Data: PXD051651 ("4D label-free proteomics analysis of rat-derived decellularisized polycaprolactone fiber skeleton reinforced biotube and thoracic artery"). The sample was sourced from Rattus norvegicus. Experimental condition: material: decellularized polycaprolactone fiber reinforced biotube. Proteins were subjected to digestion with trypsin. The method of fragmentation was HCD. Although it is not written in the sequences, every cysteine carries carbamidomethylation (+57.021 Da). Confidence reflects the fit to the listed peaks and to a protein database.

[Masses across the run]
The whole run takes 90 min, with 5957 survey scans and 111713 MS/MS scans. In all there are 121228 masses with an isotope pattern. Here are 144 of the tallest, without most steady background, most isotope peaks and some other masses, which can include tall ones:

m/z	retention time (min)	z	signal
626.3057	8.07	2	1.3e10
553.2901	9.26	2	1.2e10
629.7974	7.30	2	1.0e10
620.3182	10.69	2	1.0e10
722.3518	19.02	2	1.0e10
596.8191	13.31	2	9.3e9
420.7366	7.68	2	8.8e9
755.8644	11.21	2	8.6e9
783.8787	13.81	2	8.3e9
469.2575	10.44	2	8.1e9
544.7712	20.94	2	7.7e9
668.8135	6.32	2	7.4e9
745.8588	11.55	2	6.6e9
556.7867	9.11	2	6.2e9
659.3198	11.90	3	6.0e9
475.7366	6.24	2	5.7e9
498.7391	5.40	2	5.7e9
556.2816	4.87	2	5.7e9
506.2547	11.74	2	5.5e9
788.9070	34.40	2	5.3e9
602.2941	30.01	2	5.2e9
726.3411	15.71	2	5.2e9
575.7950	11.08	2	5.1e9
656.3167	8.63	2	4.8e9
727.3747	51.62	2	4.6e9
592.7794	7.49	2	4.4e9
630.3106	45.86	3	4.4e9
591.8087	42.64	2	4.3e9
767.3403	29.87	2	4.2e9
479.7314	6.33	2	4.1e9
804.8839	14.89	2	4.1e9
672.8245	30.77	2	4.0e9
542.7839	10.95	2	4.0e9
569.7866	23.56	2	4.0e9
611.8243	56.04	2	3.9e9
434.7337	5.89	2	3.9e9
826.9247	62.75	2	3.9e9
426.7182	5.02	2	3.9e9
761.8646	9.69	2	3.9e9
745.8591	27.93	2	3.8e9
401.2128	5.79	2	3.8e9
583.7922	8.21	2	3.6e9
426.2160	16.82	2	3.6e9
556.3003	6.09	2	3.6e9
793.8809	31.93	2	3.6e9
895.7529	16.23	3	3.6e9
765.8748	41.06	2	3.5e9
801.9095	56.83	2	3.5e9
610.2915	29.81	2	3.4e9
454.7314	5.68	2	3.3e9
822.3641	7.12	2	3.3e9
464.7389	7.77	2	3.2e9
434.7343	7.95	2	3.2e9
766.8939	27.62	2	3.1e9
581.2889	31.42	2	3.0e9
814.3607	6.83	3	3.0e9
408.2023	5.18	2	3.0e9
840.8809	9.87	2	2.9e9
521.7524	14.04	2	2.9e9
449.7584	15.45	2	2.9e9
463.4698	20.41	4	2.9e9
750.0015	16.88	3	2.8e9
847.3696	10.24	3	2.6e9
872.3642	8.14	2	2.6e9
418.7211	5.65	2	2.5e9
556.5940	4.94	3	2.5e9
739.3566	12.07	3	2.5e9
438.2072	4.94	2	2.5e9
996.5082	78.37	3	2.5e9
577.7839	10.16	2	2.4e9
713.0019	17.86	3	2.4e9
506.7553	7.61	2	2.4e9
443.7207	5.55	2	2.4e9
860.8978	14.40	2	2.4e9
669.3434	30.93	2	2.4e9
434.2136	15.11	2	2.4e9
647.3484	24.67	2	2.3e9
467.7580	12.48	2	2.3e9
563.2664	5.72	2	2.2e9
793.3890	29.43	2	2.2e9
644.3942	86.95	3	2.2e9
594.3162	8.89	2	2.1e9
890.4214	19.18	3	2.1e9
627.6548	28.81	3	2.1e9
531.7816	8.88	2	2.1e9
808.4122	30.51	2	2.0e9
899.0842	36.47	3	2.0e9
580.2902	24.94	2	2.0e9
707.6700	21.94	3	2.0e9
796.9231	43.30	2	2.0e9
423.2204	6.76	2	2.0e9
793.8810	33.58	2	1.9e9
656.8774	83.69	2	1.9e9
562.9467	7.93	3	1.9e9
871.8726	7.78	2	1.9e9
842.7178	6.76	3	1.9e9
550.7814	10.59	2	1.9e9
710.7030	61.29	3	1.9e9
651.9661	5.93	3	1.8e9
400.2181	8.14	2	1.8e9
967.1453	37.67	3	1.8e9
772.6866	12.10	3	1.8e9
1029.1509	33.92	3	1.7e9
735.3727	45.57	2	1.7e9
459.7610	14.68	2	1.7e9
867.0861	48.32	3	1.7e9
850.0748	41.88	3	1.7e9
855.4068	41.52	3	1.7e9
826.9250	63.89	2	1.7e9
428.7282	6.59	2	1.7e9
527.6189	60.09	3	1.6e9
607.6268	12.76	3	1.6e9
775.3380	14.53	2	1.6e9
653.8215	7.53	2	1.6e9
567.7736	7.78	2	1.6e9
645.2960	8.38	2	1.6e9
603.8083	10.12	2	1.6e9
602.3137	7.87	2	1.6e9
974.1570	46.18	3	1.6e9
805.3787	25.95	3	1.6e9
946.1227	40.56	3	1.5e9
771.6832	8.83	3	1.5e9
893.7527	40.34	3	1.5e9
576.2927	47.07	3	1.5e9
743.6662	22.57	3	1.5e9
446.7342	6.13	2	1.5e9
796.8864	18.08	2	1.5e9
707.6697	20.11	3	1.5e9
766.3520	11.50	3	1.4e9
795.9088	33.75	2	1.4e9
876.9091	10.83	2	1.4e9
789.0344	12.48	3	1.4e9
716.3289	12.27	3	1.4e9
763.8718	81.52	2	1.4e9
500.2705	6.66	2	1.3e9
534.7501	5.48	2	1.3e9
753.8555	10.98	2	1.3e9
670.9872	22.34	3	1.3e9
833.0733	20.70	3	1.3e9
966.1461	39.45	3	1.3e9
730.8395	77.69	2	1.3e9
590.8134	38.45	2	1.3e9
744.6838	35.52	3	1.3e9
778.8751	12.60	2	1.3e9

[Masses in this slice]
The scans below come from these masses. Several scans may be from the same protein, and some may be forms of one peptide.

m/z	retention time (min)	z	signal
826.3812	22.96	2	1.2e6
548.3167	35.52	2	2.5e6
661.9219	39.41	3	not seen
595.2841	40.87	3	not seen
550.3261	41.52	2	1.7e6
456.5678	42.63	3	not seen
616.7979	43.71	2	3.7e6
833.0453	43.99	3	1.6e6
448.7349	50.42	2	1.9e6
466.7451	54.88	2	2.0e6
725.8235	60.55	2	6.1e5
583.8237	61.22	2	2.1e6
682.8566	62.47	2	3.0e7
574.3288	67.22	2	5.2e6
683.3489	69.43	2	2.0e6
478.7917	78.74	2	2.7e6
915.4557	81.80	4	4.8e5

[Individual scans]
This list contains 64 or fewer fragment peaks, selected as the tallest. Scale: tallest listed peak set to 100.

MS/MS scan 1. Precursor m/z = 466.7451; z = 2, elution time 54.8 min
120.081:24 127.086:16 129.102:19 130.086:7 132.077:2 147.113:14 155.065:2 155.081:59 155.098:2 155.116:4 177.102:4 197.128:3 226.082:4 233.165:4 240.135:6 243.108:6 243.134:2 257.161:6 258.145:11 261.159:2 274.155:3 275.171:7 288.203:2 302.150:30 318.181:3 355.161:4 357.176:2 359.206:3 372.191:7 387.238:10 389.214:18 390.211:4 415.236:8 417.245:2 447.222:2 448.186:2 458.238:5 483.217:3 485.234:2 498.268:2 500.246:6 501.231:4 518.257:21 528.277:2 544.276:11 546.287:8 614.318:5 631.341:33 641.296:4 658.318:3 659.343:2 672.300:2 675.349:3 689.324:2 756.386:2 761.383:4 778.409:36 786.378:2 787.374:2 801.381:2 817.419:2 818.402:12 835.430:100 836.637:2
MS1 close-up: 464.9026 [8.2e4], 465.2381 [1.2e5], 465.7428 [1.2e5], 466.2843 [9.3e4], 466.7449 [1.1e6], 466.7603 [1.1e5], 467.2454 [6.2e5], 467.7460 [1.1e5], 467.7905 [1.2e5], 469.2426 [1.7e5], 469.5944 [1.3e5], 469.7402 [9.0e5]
What each peak is: -
Putative peptide: not identified

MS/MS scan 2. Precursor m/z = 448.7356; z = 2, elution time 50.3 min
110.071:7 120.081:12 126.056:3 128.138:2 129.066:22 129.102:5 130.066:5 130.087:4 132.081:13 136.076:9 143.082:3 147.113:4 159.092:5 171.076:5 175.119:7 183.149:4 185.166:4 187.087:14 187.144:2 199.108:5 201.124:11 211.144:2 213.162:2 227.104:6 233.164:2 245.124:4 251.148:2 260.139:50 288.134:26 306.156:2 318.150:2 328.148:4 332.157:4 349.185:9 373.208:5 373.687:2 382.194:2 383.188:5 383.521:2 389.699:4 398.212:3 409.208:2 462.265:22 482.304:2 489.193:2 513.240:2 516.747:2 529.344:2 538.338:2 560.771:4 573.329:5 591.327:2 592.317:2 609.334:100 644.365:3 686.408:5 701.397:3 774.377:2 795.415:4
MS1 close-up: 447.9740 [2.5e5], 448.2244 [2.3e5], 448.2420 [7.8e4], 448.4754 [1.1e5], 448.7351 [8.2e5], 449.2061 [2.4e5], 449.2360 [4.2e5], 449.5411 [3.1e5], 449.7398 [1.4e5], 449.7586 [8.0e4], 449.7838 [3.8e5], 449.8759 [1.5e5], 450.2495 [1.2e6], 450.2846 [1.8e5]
What each peak is:
* 175.119 = y(1)
* 349.185 = y(3)
* 462.265 = y(4)
* 609.334 = y(5)
* 795.415 = y(6)
* 398.212 = y(6)^2
* 288.134 = b(2)
* 245.124 = y(2)-NH3
* 332.157 = y(3)-NH3
* 591.327 = y(5)-H2O
* 389.699 = y(6)-NH3^2
* 260.139 = a(2)
* 201.124 = internal-LS
* 120.081 = imm. F
* 159.092 = imm. W
Putative peptide: TWFLSSR
Reliability: 98%

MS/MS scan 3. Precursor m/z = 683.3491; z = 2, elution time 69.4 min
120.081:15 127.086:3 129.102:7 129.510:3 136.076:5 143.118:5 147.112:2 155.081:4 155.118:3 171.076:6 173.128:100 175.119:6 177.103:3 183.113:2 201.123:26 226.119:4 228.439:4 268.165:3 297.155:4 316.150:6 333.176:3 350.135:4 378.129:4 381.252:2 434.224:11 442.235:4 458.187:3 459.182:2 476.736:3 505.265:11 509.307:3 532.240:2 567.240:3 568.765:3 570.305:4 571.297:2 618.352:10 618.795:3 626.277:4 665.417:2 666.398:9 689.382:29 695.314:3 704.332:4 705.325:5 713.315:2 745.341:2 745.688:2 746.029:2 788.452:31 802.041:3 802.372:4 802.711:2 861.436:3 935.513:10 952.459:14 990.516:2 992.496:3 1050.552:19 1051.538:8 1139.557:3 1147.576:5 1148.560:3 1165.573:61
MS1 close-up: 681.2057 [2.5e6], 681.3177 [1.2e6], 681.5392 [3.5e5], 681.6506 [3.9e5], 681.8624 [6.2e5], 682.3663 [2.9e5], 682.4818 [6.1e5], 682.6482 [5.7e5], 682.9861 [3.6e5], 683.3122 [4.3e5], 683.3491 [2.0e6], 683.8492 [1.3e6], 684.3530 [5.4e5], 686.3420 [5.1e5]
What each peak is:
* 147.112 = y(1)
* 333.176 = y(3)
* 434.224 = y(4)
* 505.265 = y(5)
* 618.352 = y(6)
* 689.382 = y(7)
* 788.452 = y(8)
* 935.513 = y(9)
* 1050.552 = y(10)
* 1165.573 = y(11)
* 201.123 = b(2)
* 316.150 = b(3)
* 861.436 = b(8)
* 129.102 = y(1)-H2O
* 183.113 = b(2)-H2O
* 173.128 = a(2)
* 378.129 = internal-DN(deam)F
* 120.081 = imm. F
Putative peptide: TVDN(deam)FVALATGEK
Reliability: 99%

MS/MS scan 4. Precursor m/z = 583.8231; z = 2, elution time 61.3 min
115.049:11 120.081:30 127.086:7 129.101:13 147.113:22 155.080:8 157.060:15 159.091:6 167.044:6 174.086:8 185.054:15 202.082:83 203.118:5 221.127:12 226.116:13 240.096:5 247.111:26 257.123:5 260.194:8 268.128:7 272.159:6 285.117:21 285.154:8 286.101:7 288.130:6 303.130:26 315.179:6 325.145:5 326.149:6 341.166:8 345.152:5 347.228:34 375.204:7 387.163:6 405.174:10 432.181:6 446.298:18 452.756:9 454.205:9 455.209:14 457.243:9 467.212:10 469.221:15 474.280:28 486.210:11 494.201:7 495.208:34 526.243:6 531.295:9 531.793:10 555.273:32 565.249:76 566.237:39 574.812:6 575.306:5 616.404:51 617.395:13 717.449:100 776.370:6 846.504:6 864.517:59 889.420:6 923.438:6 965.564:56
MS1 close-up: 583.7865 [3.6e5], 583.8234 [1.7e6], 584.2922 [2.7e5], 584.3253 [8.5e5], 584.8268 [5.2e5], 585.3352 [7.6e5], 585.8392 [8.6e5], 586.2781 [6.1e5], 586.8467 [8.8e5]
What each peak is:
* 147.113 = y(1)
* 260.194 = y(2)
* 347.228 = y(3)
* 446.298 = y(4)
* 616.404 = y(6)
* 717.449 = y(7)
* 864.517 = y(8)
* 965.564 = y(9)
* 202.082 = b(2)
* 303.130 = b(3)
* 129.101 = y(1)-H2O
* 846.504 = y(8)-H2O
* 474.280 = y(9)-H2O^2
* 531.793 = y(10)-NH3^2
* 185.054 = b(2)-NH3
* 285.117 = b(3)-H2O
* 286.101 = b(3)-NH3
* 174.086 = a(2)
* 575.306 = parent-NH3^2
* 272.159 = internal-TGL
* 120.081 = imm. F
Putative peptide: SNTFTGLVSLK
Reliability: 99%

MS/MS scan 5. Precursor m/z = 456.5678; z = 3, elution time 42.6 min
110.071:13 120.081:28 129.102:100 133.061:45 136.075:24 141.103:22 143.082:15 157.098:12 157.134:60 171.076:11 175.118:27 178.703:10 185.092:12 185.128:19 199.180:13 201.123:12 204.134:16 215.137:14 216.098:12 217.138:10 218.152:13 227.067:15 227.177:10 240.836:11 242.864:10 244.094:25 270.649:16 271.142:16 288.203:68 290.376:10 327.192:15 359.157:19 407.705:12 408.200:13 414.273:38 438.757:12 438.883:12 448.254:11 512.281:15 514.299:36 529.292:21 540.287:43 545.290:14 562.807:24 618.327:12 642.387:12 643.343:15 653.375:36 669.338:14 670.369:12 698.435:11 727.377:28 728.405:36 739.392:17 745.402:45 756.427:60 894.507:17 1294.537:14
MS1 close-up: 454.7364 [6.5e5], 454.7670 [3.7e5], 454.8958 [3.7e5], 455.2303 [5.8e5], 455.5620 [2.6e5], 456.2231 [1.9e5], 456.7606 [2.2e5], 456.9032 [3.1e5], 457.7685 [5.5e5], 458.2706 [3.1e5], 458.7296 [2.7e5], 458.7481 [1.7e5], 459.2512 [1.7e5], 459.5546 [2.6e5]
What each peak is:
* 175.118 = y(1)
* 288.203 = y(2)
* 540.287 = y(4)
* 270.649 = y(4)^2
* 653.375 = y(5)
* 327.192 = y(5)^2
* 894.507 = y(7)
* 512.281 = y(8)^2
* 562.807 = y(9)^2
* 244.094 = b(2)
* 438.757 = y(7)-H2O^2
* 618.327 = y(10)-NH3^2
* 227.067 = b(2)-NH3
* 216.098 = a(2)
* 359.157 = internal-QTE
* 110.071 = imm. H
Putative peptide: DQTEQILHDIR
Reliability: 99%

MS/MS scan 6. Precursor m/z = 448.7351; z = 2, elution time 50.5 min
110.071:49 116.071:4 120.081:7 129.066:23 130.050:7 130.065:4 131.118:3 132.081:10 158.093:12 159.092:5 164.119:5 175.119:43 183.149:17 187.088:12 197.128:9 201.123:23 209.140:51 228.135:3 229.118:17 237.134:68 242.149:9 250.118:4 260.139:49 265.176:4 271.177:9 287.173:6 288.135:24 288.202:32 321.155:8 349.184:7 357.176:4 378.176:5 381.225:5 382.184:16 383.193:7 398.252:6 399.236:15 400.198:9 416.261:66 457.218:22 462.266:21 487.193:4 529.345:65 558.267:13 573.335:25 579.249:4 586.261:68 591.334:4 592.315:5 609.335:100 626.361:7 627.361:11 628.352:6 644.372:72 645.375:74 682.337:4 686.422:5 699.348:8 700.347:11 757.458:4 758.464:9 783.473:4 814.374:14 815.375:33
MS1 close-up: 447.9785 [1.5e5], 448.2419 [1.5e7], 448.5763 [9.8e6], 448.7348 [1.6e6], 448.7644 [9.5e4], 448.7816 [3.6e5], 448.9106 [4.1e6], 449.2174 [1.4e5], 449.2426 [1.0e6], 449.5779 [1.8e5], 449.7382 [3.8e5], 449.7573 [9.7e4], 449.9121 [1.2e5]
Same precursor as scan 2 and at about the same time. The peaks in common include scan 2's b(2), y(1), y(3), y(4) and y(5).
What each peak is:
* 175.119 = y(1)
* 349.184 = y(3)
* 462.266 = y(4)
* 609.335 = y(5)
* 288.135 = b(2)
* 158.093 = y(1)-NH3
* 592.315 = y(5)-NH3
* 260.139 = a(2)
* 120.081 = imm. F
* 159.092 = imm. W
Putative peptide: TWFLSSR
Reliability: 90%
Probably co-isolated: HVYGELDLQIR, 3+, precursor 448.24. Ions: b(2) 237.134, y(2) 288.202, b(3) 400.198, y(3) 416.261, b(4) 457.218, y(4) 529.345, b(5) 586.261, y(5) 644.372, b(6) 699.348, y(6) 757.458, b(7) 814.374

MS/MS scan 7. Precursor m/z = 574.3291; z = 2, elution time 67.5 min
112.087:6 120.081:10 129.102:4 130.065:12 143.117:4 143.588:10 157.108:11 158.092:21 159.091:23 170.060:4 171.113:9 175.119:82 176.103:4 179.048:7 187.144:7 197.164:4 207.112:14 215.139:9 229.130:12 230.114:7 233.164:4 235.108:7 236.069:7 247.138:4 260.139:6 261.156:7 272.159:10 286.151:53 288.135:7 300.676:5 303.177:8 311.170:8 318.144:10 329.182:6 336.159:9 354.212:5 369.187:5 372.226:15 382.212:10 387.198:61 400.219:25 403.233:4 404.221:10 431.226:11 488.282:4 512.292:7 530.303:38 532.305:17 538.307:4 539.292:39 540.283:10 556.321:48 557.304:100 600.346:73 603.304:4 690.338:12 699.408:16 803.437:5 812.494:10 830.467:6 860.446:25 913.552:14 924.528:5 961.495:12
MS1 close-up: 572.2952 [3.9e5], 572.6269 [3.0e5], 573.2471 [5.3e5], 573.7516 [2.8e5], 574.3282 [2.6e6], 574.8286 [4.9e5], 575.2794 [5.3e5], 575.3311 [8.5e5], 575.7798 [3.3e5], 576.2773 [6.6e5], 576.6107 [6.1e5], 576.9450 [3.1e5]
What each peak is:
* 175.119 = y(1)
* 303.177 = y(2)
* 600.346 = y(5)
* 300.676 = y(5)^2
* 699.408 = y(6)
* 812.494 = y(7)
* 913.552 = y(8)
* 235.108 = b(2)
* 336.159 = b(3)
* 157.108 = y(1)-H2O
* 158.092 = y(1)-NH3
* 286.151 = y(2)-NH3
* 318.144 = b(3)-H2O
* 431.226 = b(4)-H2O
* 530.303 = b(5)-H2O
* 207.112 = a(2)
* 311.170 = internal-SLQ-H2O
* 329.182 = internal-SLQ
* 112.087 = imm. R-NH3
* 120.081 = imm. F
Putative peptide: SFTLVPSLQR
Reliability: 85%

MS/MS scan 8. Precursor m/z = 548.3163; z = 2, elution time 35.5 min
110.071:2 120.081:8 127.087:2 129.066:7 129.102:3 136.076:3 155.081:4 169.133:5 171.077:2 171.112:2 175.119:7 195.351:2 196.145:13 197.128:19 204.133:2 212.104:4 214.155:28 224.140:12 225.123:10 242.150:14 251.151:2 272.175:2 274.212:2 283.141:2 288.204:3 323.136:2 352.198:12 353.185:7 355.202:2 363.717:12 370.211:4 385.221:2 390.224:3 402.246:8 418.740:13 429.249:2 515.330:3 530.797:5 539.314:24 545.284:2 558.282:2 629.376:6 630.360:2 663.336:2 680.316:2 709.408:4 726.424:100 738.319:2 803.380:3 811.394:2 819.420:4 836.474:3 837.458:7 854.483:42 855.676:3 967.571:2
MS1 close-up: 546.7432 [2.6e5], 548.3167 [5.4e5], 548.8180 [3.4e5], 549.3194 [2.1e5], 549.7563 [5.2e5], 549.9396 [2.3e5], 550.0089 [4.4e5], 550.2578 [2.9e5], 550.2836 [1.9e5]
What each peak is:
* 175.119 = y(1)
* 288.204 = y(2)
* 402.246 = y(3)
* 515.330 = y(4)
* 629.376 = y(5)
* 726.424 = y(6)
* 363.717 = y(6)^2
* 854.483 = y(7)
* 967.571 = y(8)
* 242.150 = b(2)
* 370.211 = b(3)
* 385.221 = y(3)-NH3
* 355.202 = y(6)-NH3^2
* 837.458 = y(7)-NH3
* 224.140 = b(2)-H2O
* 225.123 = b(2)-NH3
* 352.198 = b(3)-H2O
* 353.185 = b(3)-NH3
* 214.155 = a(2)
* 539.314 = parent-H2O^2
* 212.104 = internal-PN
Putative peptide: QIQPNLNIR
Reliability: 99%

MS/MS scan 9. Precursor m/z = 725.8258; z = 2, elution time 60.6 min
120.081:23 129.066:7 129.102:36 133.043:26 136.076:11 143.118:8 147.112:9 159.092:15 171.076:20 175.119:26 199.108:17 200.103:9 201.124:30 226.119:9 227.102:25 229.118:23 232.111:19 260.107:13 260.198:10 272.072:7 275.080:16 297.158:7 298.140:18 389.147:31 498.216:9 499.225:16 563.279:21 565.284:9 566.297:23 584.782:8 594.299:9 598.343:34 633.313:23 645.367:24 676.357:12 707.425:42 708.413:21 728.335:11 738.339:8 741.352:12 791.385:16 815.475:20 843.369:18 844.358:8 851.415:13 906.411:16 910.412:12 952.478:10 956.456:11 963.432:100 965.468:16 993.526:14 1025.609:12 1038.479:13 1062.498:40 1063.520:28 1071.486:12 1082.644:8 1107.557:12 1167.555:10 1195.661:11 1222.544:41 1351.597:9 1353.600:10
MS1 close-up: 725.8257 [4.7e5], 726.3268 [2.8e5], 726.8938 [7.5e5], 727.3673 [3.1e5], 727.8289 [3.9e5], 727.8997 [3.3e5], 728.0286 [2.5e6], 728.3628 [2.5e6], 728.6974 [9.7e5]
What each peak is:
* 175.119 = y(1)
* 563.279 = y(4)
* 676.357 = y(5)
* 791.385 = y(6)
* 906.411 = y(7)
* 963.432 = y(8)
* 1062.498 = y(9)
* 1222.544 = y(10)
* 229.118 = b(2)
* 389.147 = b(3)
* 201.124 = a(2)
* 133.043 = imm. C(cam)
* 159.092 = imm. W
Putative peptide: VECVGDDIAWMR
Reliability: 99%

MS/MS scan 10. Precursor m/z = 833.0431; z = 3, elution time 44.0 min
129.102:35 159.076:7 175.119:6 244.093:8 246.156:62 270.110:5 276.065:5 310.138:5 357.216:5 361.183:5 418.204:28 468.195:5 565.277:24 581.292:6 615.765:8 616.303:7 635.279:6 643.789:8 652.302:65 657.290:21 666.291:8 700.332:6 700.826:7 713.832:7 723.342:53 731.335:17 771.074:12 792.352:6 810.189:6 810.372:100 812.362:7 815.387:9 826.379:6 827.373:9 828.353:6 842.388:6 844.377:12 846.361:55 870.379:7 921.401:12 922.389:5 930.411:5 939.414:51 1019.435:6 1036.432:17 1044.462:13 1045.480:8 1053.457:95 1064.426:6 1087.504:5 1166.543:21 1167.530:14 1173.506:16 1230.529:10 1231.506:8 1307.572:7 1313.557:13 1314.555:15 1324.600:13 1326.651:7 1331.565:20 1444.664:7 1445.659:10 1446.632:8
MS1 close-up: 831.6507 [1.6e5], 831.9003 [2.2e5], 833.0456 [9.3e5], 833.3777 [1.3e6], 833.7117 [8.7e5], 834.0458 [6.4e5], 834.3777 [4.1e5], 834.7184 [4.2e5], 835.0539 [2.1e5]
What each peak is:
* 175.119 = y(1)
* 246.156 = y(2)
* 361.183 = y(3)
* 418.204 = y(4)
* 565.277 = y(5)
* 652.302 = y(6)
* 723.342 = y(7)
* 810.372 = y(8)
* 939.414 = y(9)
* 1053.457 = y(10)
* 1166.543 = y(11)
* 1324.600 = y(13)
* 826.379 = y(16)^2
* 357.216 = b(3)
* 616.303 = b(5)
* 731.335 = b(6)
* 846.361 = b(7)
* 1044.462 = b(9)
* 1173.506 = b(10)
* 1230.529 = b(11)
* 615.765 = b(11)^2
* 1331.565 = b(12)
* 666.291 = b(12)^2
* 1444.664 = b(13)
* 844.377 = b(15)^2
* 635.279 = y(6)-NH3
* 792.352 = y(8)-H2O
* 921.401 = y(9)-H2O
* 922.389 = y(9)-NH3
* 1036.432 = y(10)-NH3
* 1307.572 = y(13)-NH3
* 828.353 = b(7)-H2O
* 1313.557 = b(12)-H2O
* 1314.555 = b(12)-NH3
* 657.290 = b(12)-H2O^2
* 713.832 = b(13)-H2O^2
* 827.373 = parent-NH3^3
* 159.076 = internal-GT
* 244.093 = internal-NE
* 276.065 = internal-DC
* 1445.659 = b(13)+i
Putative peptide: IKDCVDDPTEGTLNESASFGDAR
Reliability: 98%

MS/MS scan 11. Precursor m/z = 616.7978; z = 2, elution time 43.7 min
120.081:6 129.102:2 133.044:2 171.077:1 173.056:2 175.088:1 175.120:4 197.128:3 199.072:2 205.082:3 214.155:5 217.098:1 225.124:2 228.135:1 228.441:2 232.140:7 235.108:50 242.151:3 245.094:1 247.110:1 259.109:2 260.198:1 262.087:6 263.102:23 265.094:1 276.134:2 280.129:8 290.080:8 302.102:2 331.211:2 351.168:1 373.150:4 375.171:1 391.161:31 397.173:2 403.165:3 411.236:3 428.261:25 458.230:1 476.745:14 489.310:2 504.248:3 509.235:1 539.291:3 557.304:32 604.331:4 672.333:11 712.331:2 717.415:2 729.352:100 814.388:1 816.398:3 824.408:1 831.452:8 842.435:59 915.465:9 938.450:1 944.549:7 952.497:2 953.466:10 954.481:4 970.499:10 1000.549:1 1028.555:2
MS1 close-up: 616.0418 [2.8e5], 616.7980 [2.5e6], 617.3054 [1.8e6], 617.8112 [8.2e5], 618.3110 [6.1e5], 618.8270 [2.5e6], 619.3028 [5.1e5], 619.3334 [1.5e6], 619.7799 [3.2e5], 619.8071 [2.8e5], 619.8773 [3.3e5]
What each peak is:
* 175.120 = y(1)
* 232.140 = y(2)
* 331.211 = y(3)
* 428.261 = y(4)
* 557.304 = y(5)
* 672.333 = y(6)
* 729.352 = y(7)
* 842.435 = y(8)
* 970.499 = y(9)
* 263.102 = b(2)
* 391.161 = b(3)
* 504.248 = b(4)
* 411.236 = y(4)-NH3
* 539.291 = y(5)-H2O
* 712.331 = y(7)-NH3
* 953.466 = y(9)-NH3
* 476.745 = y(9)-H2O^2
* 245.094 = b(2)-H2O
* 373.150 = b(3)-H2O
* 235.108 = a(2)
* 173.056 = internal-GD
* 197.128 = internal-PV
* 214.155 = internal-QI-CO
* 242.151 = internal-QI
* 276.134 = internal-FQ
* 120.081 = imm. F
Putative peptide: DFQIGDEPVGR
Reliability: 99%

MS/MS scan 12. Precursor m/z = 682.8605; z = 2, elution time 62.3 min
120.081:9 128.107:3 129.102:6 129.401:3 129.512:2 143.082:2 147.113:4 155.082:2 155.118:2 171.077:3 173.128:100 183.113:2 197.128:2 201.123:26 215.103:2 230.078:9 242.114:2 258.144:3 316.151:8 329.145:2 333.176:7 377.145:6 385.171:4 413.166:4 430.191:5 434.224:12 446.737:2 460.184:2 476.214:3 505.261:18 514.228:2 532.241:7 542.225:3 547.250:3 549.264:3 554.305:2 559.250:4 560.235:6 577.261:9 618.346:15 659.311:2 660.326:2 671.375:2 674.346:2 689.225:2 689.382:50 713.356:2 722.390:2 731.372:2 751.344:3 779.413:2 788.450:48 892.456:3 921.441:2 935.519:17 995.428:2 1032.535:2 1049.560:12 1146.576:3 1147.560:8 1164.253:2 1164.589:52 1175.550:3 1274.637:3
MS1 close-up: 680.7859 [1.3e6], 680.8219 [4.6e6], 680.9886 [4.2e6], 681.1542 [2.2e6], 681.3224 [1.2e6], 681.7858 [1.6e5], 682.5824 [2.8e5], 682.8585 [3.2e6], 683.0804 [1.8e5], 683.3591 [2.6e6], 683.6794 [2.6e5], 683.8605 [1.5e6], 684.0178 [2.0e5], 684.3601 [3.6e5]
Relative to scan 3, this peptide measures about 0.98 Da lighter. Recurring here: scan 3's y(1), y(3), y(4), y(5), y(6), y(7), y(8) and y(9). Moved by the same mass: scan 3's y(10) to 1049.560, y(11) to 1164.589.
What each peak is:
* 147.113 = y(1)
* 333.176 = y(3)
* 434.224 = y(4)
* 505.261 = y(5)
* 618.346 = y(6)
* 689.382 = y(7)
* 788.450 = y(8)
* 935.519 = y(9)
* 1049.560 = y(10)
* 1164.589 = y(11)
* 201.123 = b(2)
* 316.151 = b(3)
* 430.191 = b(4)
* 577.261 = b(5)
* 1032.535 = b(10)
* 129.102 = y(1)-H2O
* 258.144 = y(2)-H2O
* 671.375 = y(7)-H2O
* 1146.576 = y(11)-H2O
* 1147.560 = y(11)-NH3
* 183.113 = b(2)-H2O
* 413.166 = b(4)-NH3
* 559.250 = b(5)-H2O
* 560.235 = b(5)-NH3
* 173.128 = a(2)
* 549.264 = a(5)
* 674.346 = parent-NH3^2
* 215.103 = internal-VD
* 230.078 = internal-DN
* 329.145 = internal-VDN
* 377.145 = internal-DNF
* 476.214 = internal-VDNF
* 120.081 = imm. F
Putative peptide: TVDNFVALATGEK
Reliability: 90%

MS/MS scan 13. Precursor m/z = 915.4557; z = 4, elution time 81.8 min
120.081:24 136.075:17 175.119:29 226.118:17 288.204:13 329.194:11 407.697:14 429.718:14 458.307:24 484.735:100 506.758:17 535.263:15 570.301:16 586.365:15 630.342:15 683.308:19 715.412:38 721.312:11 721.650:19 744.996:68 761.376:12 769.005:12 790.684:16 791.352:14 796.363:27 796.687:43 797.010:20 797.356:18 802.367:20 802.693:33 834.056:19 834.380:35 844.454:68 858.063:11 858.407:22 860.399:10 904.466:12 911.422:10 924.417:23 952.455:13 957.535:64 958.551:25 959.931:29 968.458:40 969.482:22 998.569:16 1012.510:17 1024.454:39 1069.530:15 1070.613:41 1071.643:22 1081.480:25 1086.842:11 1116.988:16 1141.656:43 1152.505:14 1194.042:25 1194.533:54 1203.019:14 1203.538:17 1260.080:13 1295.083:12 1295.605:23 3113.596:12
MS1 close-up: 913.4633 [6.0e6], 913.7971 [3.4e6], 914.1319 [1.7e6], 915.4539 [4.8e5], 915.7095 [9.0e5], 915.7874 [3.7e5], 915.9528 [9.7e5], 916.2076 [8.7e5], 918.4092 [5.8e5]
What each peak is:
* 175.119 = y(1)
* 288.204 = y(2)
* 458.307 = y(4)
* 586.365 = y(5)
* 715.412 = y(6)
* 844.454 = y(7)
* 957.535 = y(8)
* 1070.613 = y(9)
* 1141.656 = y(10)
* 924.417 = b(17)^2
* 959.931 = b(18)^2
* 1024.454 = b(19)^2
* 683.308 = b(19)^3
* 1081.480 = b(20)^2
* 721.312 = b(20)^3
* 1116.988 = b(21)^2
* 744.996 = b(21)^3
* 1152.505 = b(22)^2
* 1203.019 = b(23)^2
* 802.367 = b(23)^3
* 1295.083 = b(25)^2
* 1086.842 = b(31)^3
* 1194.042 = b(23)-H2O^2
* 1194.533 = b(23)-NH3^2
* 226.118 = internal-QP
* 721.650 = b(20)^3+i
Putative peptide: SAHLCQPAGIHICDGTEAENAATLALLEEQGLIR
Reliability: 99%

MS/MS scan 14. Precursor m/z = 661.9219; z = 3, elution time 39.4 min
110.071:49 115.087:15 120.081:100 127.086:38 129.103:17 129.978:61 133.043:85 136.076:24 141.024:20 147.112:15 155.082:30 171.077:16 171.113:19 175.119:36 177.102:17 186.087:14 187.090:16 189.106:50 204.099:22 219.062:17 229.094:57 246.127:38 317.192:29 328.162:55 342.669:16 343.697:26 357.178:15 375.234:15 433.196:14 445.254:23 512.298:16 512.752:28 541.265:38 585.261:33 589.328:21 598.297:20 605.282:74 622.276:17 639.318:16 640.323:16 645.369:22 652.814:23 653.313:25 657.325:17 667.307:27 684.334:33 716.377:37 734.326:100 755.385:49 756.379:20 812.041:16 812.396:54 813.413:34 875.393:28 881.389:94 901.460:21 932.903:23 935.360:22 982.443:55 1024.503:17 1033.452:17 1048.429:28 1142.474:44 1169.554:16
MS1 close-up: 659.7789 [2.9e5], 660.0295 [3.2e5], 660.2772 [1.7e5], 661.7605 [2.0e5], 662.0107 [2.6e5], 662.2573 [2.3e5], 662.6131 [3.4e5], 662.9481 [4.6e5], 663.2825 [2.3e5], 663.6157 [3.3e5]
What each peak is: -
Putative peptide: no reliable match
Some peaks fit a peptide that may have been co-isolated: NNVEQVCCTFECQAAR, 3+, precursor 662.61. Ions: y(1) 175.119, b(2) 229.094, y(3) 317.192, b(3) 328.162, y(4) 445.254, b(5) 585.261, y(5) 605.282, b(6) 684.334, y(6) 734.326, y(7) 881.389, y(8) 982.443, y(9) 1142.474

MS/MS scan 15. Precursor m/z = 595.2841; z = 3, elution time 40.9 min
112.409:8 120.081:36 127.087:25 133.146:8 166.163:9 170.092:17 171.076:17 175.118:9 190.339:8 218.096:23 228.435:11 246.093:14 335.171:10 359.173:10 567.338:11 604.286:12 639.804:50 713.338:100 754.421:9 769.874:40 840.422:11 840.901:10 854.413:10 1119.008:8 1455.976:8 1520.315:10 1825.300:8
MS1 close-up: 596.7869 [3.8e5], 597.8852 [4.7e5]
What each peak is:
* 175.118 = y(1)
* 604.286 = y(9)^2
* 639.804 = y(10)^2
* 713.338 = y(11)^2
* 769.874 = y(12)^2
* 246.093 = b(2)
* 359.173 = b(3)
* 218.096 = a(2)
* 120.081 = imm. F
Putative peptide: NMIFACQDNYRPVR
Reliability: 90%

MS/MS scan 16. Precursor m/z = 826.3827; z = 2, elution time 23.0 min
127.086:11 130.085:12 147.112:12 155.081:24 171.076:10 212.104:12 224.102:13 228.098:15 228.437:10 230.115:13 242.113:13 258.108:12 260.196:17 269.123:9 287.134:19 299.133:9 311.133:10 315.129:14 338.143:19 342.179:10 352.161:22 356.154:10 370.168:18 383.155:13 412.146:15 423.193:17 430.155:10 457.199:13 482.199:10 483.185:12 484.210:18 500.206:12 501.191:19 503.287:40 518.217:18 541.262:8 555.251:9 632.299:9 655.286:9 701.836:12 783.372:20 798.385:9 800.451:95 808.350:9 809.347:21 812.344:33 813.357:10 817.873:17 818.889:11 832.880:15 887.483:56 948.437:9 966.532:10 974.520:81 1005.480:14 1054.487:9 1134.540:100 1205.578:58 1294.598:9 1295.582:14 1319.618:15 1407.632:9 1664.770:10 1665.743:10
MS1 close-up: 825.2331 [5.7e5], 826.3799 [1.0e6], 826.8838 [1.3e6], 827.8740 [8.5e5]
What each peak is:
* 147.112 = y(1)
* 260.196 = y(2)
* 503.287 = y(4)
* 800.451 = y(7)
* 887.483 = y(8)
* 974.520 = y(9)
* 1134.540 = y(10)
* 1205.578 = y(11)
* 1319.618 = y(12)
* 518.217 = b(6)
* 130.085 = y(1)-NH3
* 228.098 = b(3)-H2O
* 315.129 = b(4)-H2O
* 430.155 = b(5)-NH3
* 500.206 = b(6)-H2O
* 501.191 = b(6)-NH3
* 817.873 = parent-NH3^2
* 541.262 = internal-PSINE
Putative peptide: GTSSNACSSPSINELK
Reliability: 99%

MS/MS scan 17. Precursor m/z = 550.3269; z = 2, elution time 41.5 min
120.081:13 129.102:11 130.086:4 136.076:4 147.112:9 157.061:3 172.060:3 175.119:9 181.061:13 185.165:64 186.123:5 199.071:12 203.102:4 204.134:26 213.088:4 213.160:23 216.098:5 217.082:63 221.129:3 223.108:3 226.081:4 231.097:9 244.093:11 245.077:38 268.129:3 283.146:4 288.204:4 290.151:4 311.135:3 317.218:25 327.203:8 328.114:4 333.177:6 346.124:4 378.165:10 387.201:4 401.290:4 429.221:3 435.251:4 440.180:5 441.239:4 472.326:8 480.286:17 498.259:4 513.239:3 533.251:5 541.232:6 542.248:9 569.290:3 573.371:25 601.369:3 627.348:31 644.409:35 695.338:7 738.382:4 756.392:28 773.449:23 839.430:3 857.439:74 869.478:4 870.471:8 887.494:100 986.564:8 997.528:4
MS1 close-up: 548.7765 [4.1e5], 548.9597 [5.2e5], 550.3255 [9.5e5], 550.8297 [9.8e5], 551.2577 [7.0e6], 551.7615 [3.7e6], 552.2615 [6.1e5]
What each peak is:
* 175.119 = y(1)
* 288.204 = y(2)
* 401.290 = y(3)
* 472.326 = y(4)
* 573.371 = y(5)
* 644.409 = y(6)
* 773.449 = y(7)
* 887.494 = y(8)
* 986.564 = y(9)
* 213.160 = b(2)
* 327.203 = b(3)
* 869.478 = y(8)-H2O
* 870.471 = y(8)-NH3
* 185.165 = a(2)
Putative peptide: LVNEATAIIR
Reliability: 99%
Probably co-isolated: DETEFYLGK, 2+, precursor 551.26. Ions: y(1) 147.112, y(2) 204.134, b(2) 245.077, y(3) 317.218, b(3) 346.124, y(5) 627.348, y(6) 756.392, y(7) 857.439

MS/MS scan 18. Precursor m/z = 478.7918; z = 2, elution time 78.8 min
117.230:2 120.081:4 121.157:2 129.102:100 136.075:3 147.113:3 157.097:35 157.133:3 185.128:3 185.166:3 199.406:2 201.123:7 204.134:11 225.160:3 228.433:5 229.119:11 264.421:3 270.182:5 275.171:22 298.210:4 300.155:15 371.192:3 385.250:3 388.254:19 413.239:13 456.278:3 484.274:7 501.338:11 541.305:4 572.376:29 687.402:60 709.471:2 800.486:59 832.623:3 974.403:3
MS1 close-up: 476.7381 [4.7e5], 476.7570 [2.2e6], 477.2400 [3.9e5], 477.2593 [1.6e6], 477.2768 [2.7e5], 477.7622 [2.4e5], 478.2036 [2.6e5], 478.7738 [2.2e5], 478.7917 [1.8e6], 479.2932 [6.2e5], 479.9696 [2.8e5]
What each peak is:
* 147.113 = y(1)
* 204.134 = y(2)
* 275.171 = y(3)
* 388.254 = y(4)
* 501.338 = y(5)
* 572.376 = y(6)
* 687.402 = y(7)
* 800.486 = y(8)
* 157.097 = b(2)
* 270.182 = b(3)
* 129.102 = a(2)
* 157.133 = internal-AL-CO
* 185.128 = internal-AL
* 201.123 = internal-LD-CO
* 229.119 = internal-LD
* 298.210 = internal-ALL
* 300.155 = internal-LDA
* 413.239 = internal-LDAL
Putative peptide: GVLDALLAGK
Reliability: 99%

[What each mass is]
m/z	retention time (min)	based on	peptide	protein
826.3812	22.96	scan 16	GTSSNACSSPSINELK	Cd38
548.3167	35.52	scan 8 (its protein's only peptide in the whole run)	QIQPNLNIR	Ly86 (rests on one peptide)
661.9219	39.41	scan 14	not assigned	-
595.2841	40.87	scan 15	NMIFACQDNYRPVR	Cd38
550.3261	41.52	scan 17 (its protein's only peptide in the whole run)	LVNEATAIIR	C1h19orf12 (rests on one peptide)
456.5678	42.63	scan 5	DQTEQILHDIR	Gart
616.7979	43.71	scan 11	DFQIGDEPVGR	Ppib
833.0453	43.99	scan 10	IKDCVDDPTEGTLNESASFGDAR	Slc43a1
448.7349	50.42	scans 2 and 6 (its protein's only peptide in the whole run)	TWFLSSR	Vsir (rests on one peptide)
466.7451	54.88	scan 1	not assigned	-
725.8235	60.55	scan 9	VECVGDDIAWMR	Pck2
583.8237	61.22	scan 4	SNTFTGLVSLK	Tlr3
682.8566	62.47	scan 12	TVDNFVALATGEK	Ppib
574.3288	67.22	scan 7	SFTLVPSLQR	Tlr3
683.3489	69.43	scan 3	TVDN(deam)FVALATGEK	Ppib
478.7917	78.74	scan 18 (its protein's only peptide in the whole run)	GVLDALLAGK	Map1s (rests on one peptide)
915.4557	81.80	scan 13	SAHLCQPAGIHICDGTEAENAATLALLEEQGLIR	Pck2

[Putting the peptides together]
- Scans 3, 11 and 12: 2 peptides of Peptidyl-prolyl cis-trans isomerase B (Ppib, P24368). These scans cover residues 49-59 and 72-84 of its 216 residues.
- Scans 4 and 7: 2 peptides of Toll-like receptor 3 (Tlr3, A0A0G2JXV2). These scans cover residues 395-405 and 498-507 of its 927 residues.
- Scans 9 and 13: 2 peptides of Phosphoenolpyruvate carboxykinase [GTP], mitochondrial (Pck2, F1LQJ7). These scans cover residues 78-111 and 350-361 of its 667 residues.
- Scans 15 and 16: 2 peptides of ADP-ribosyl cyclase/cyclic ADP-ribose hydrolase 1 (Cd38, Q64244). These scans cover residues 251-266 and 273-286 of its 303 residues.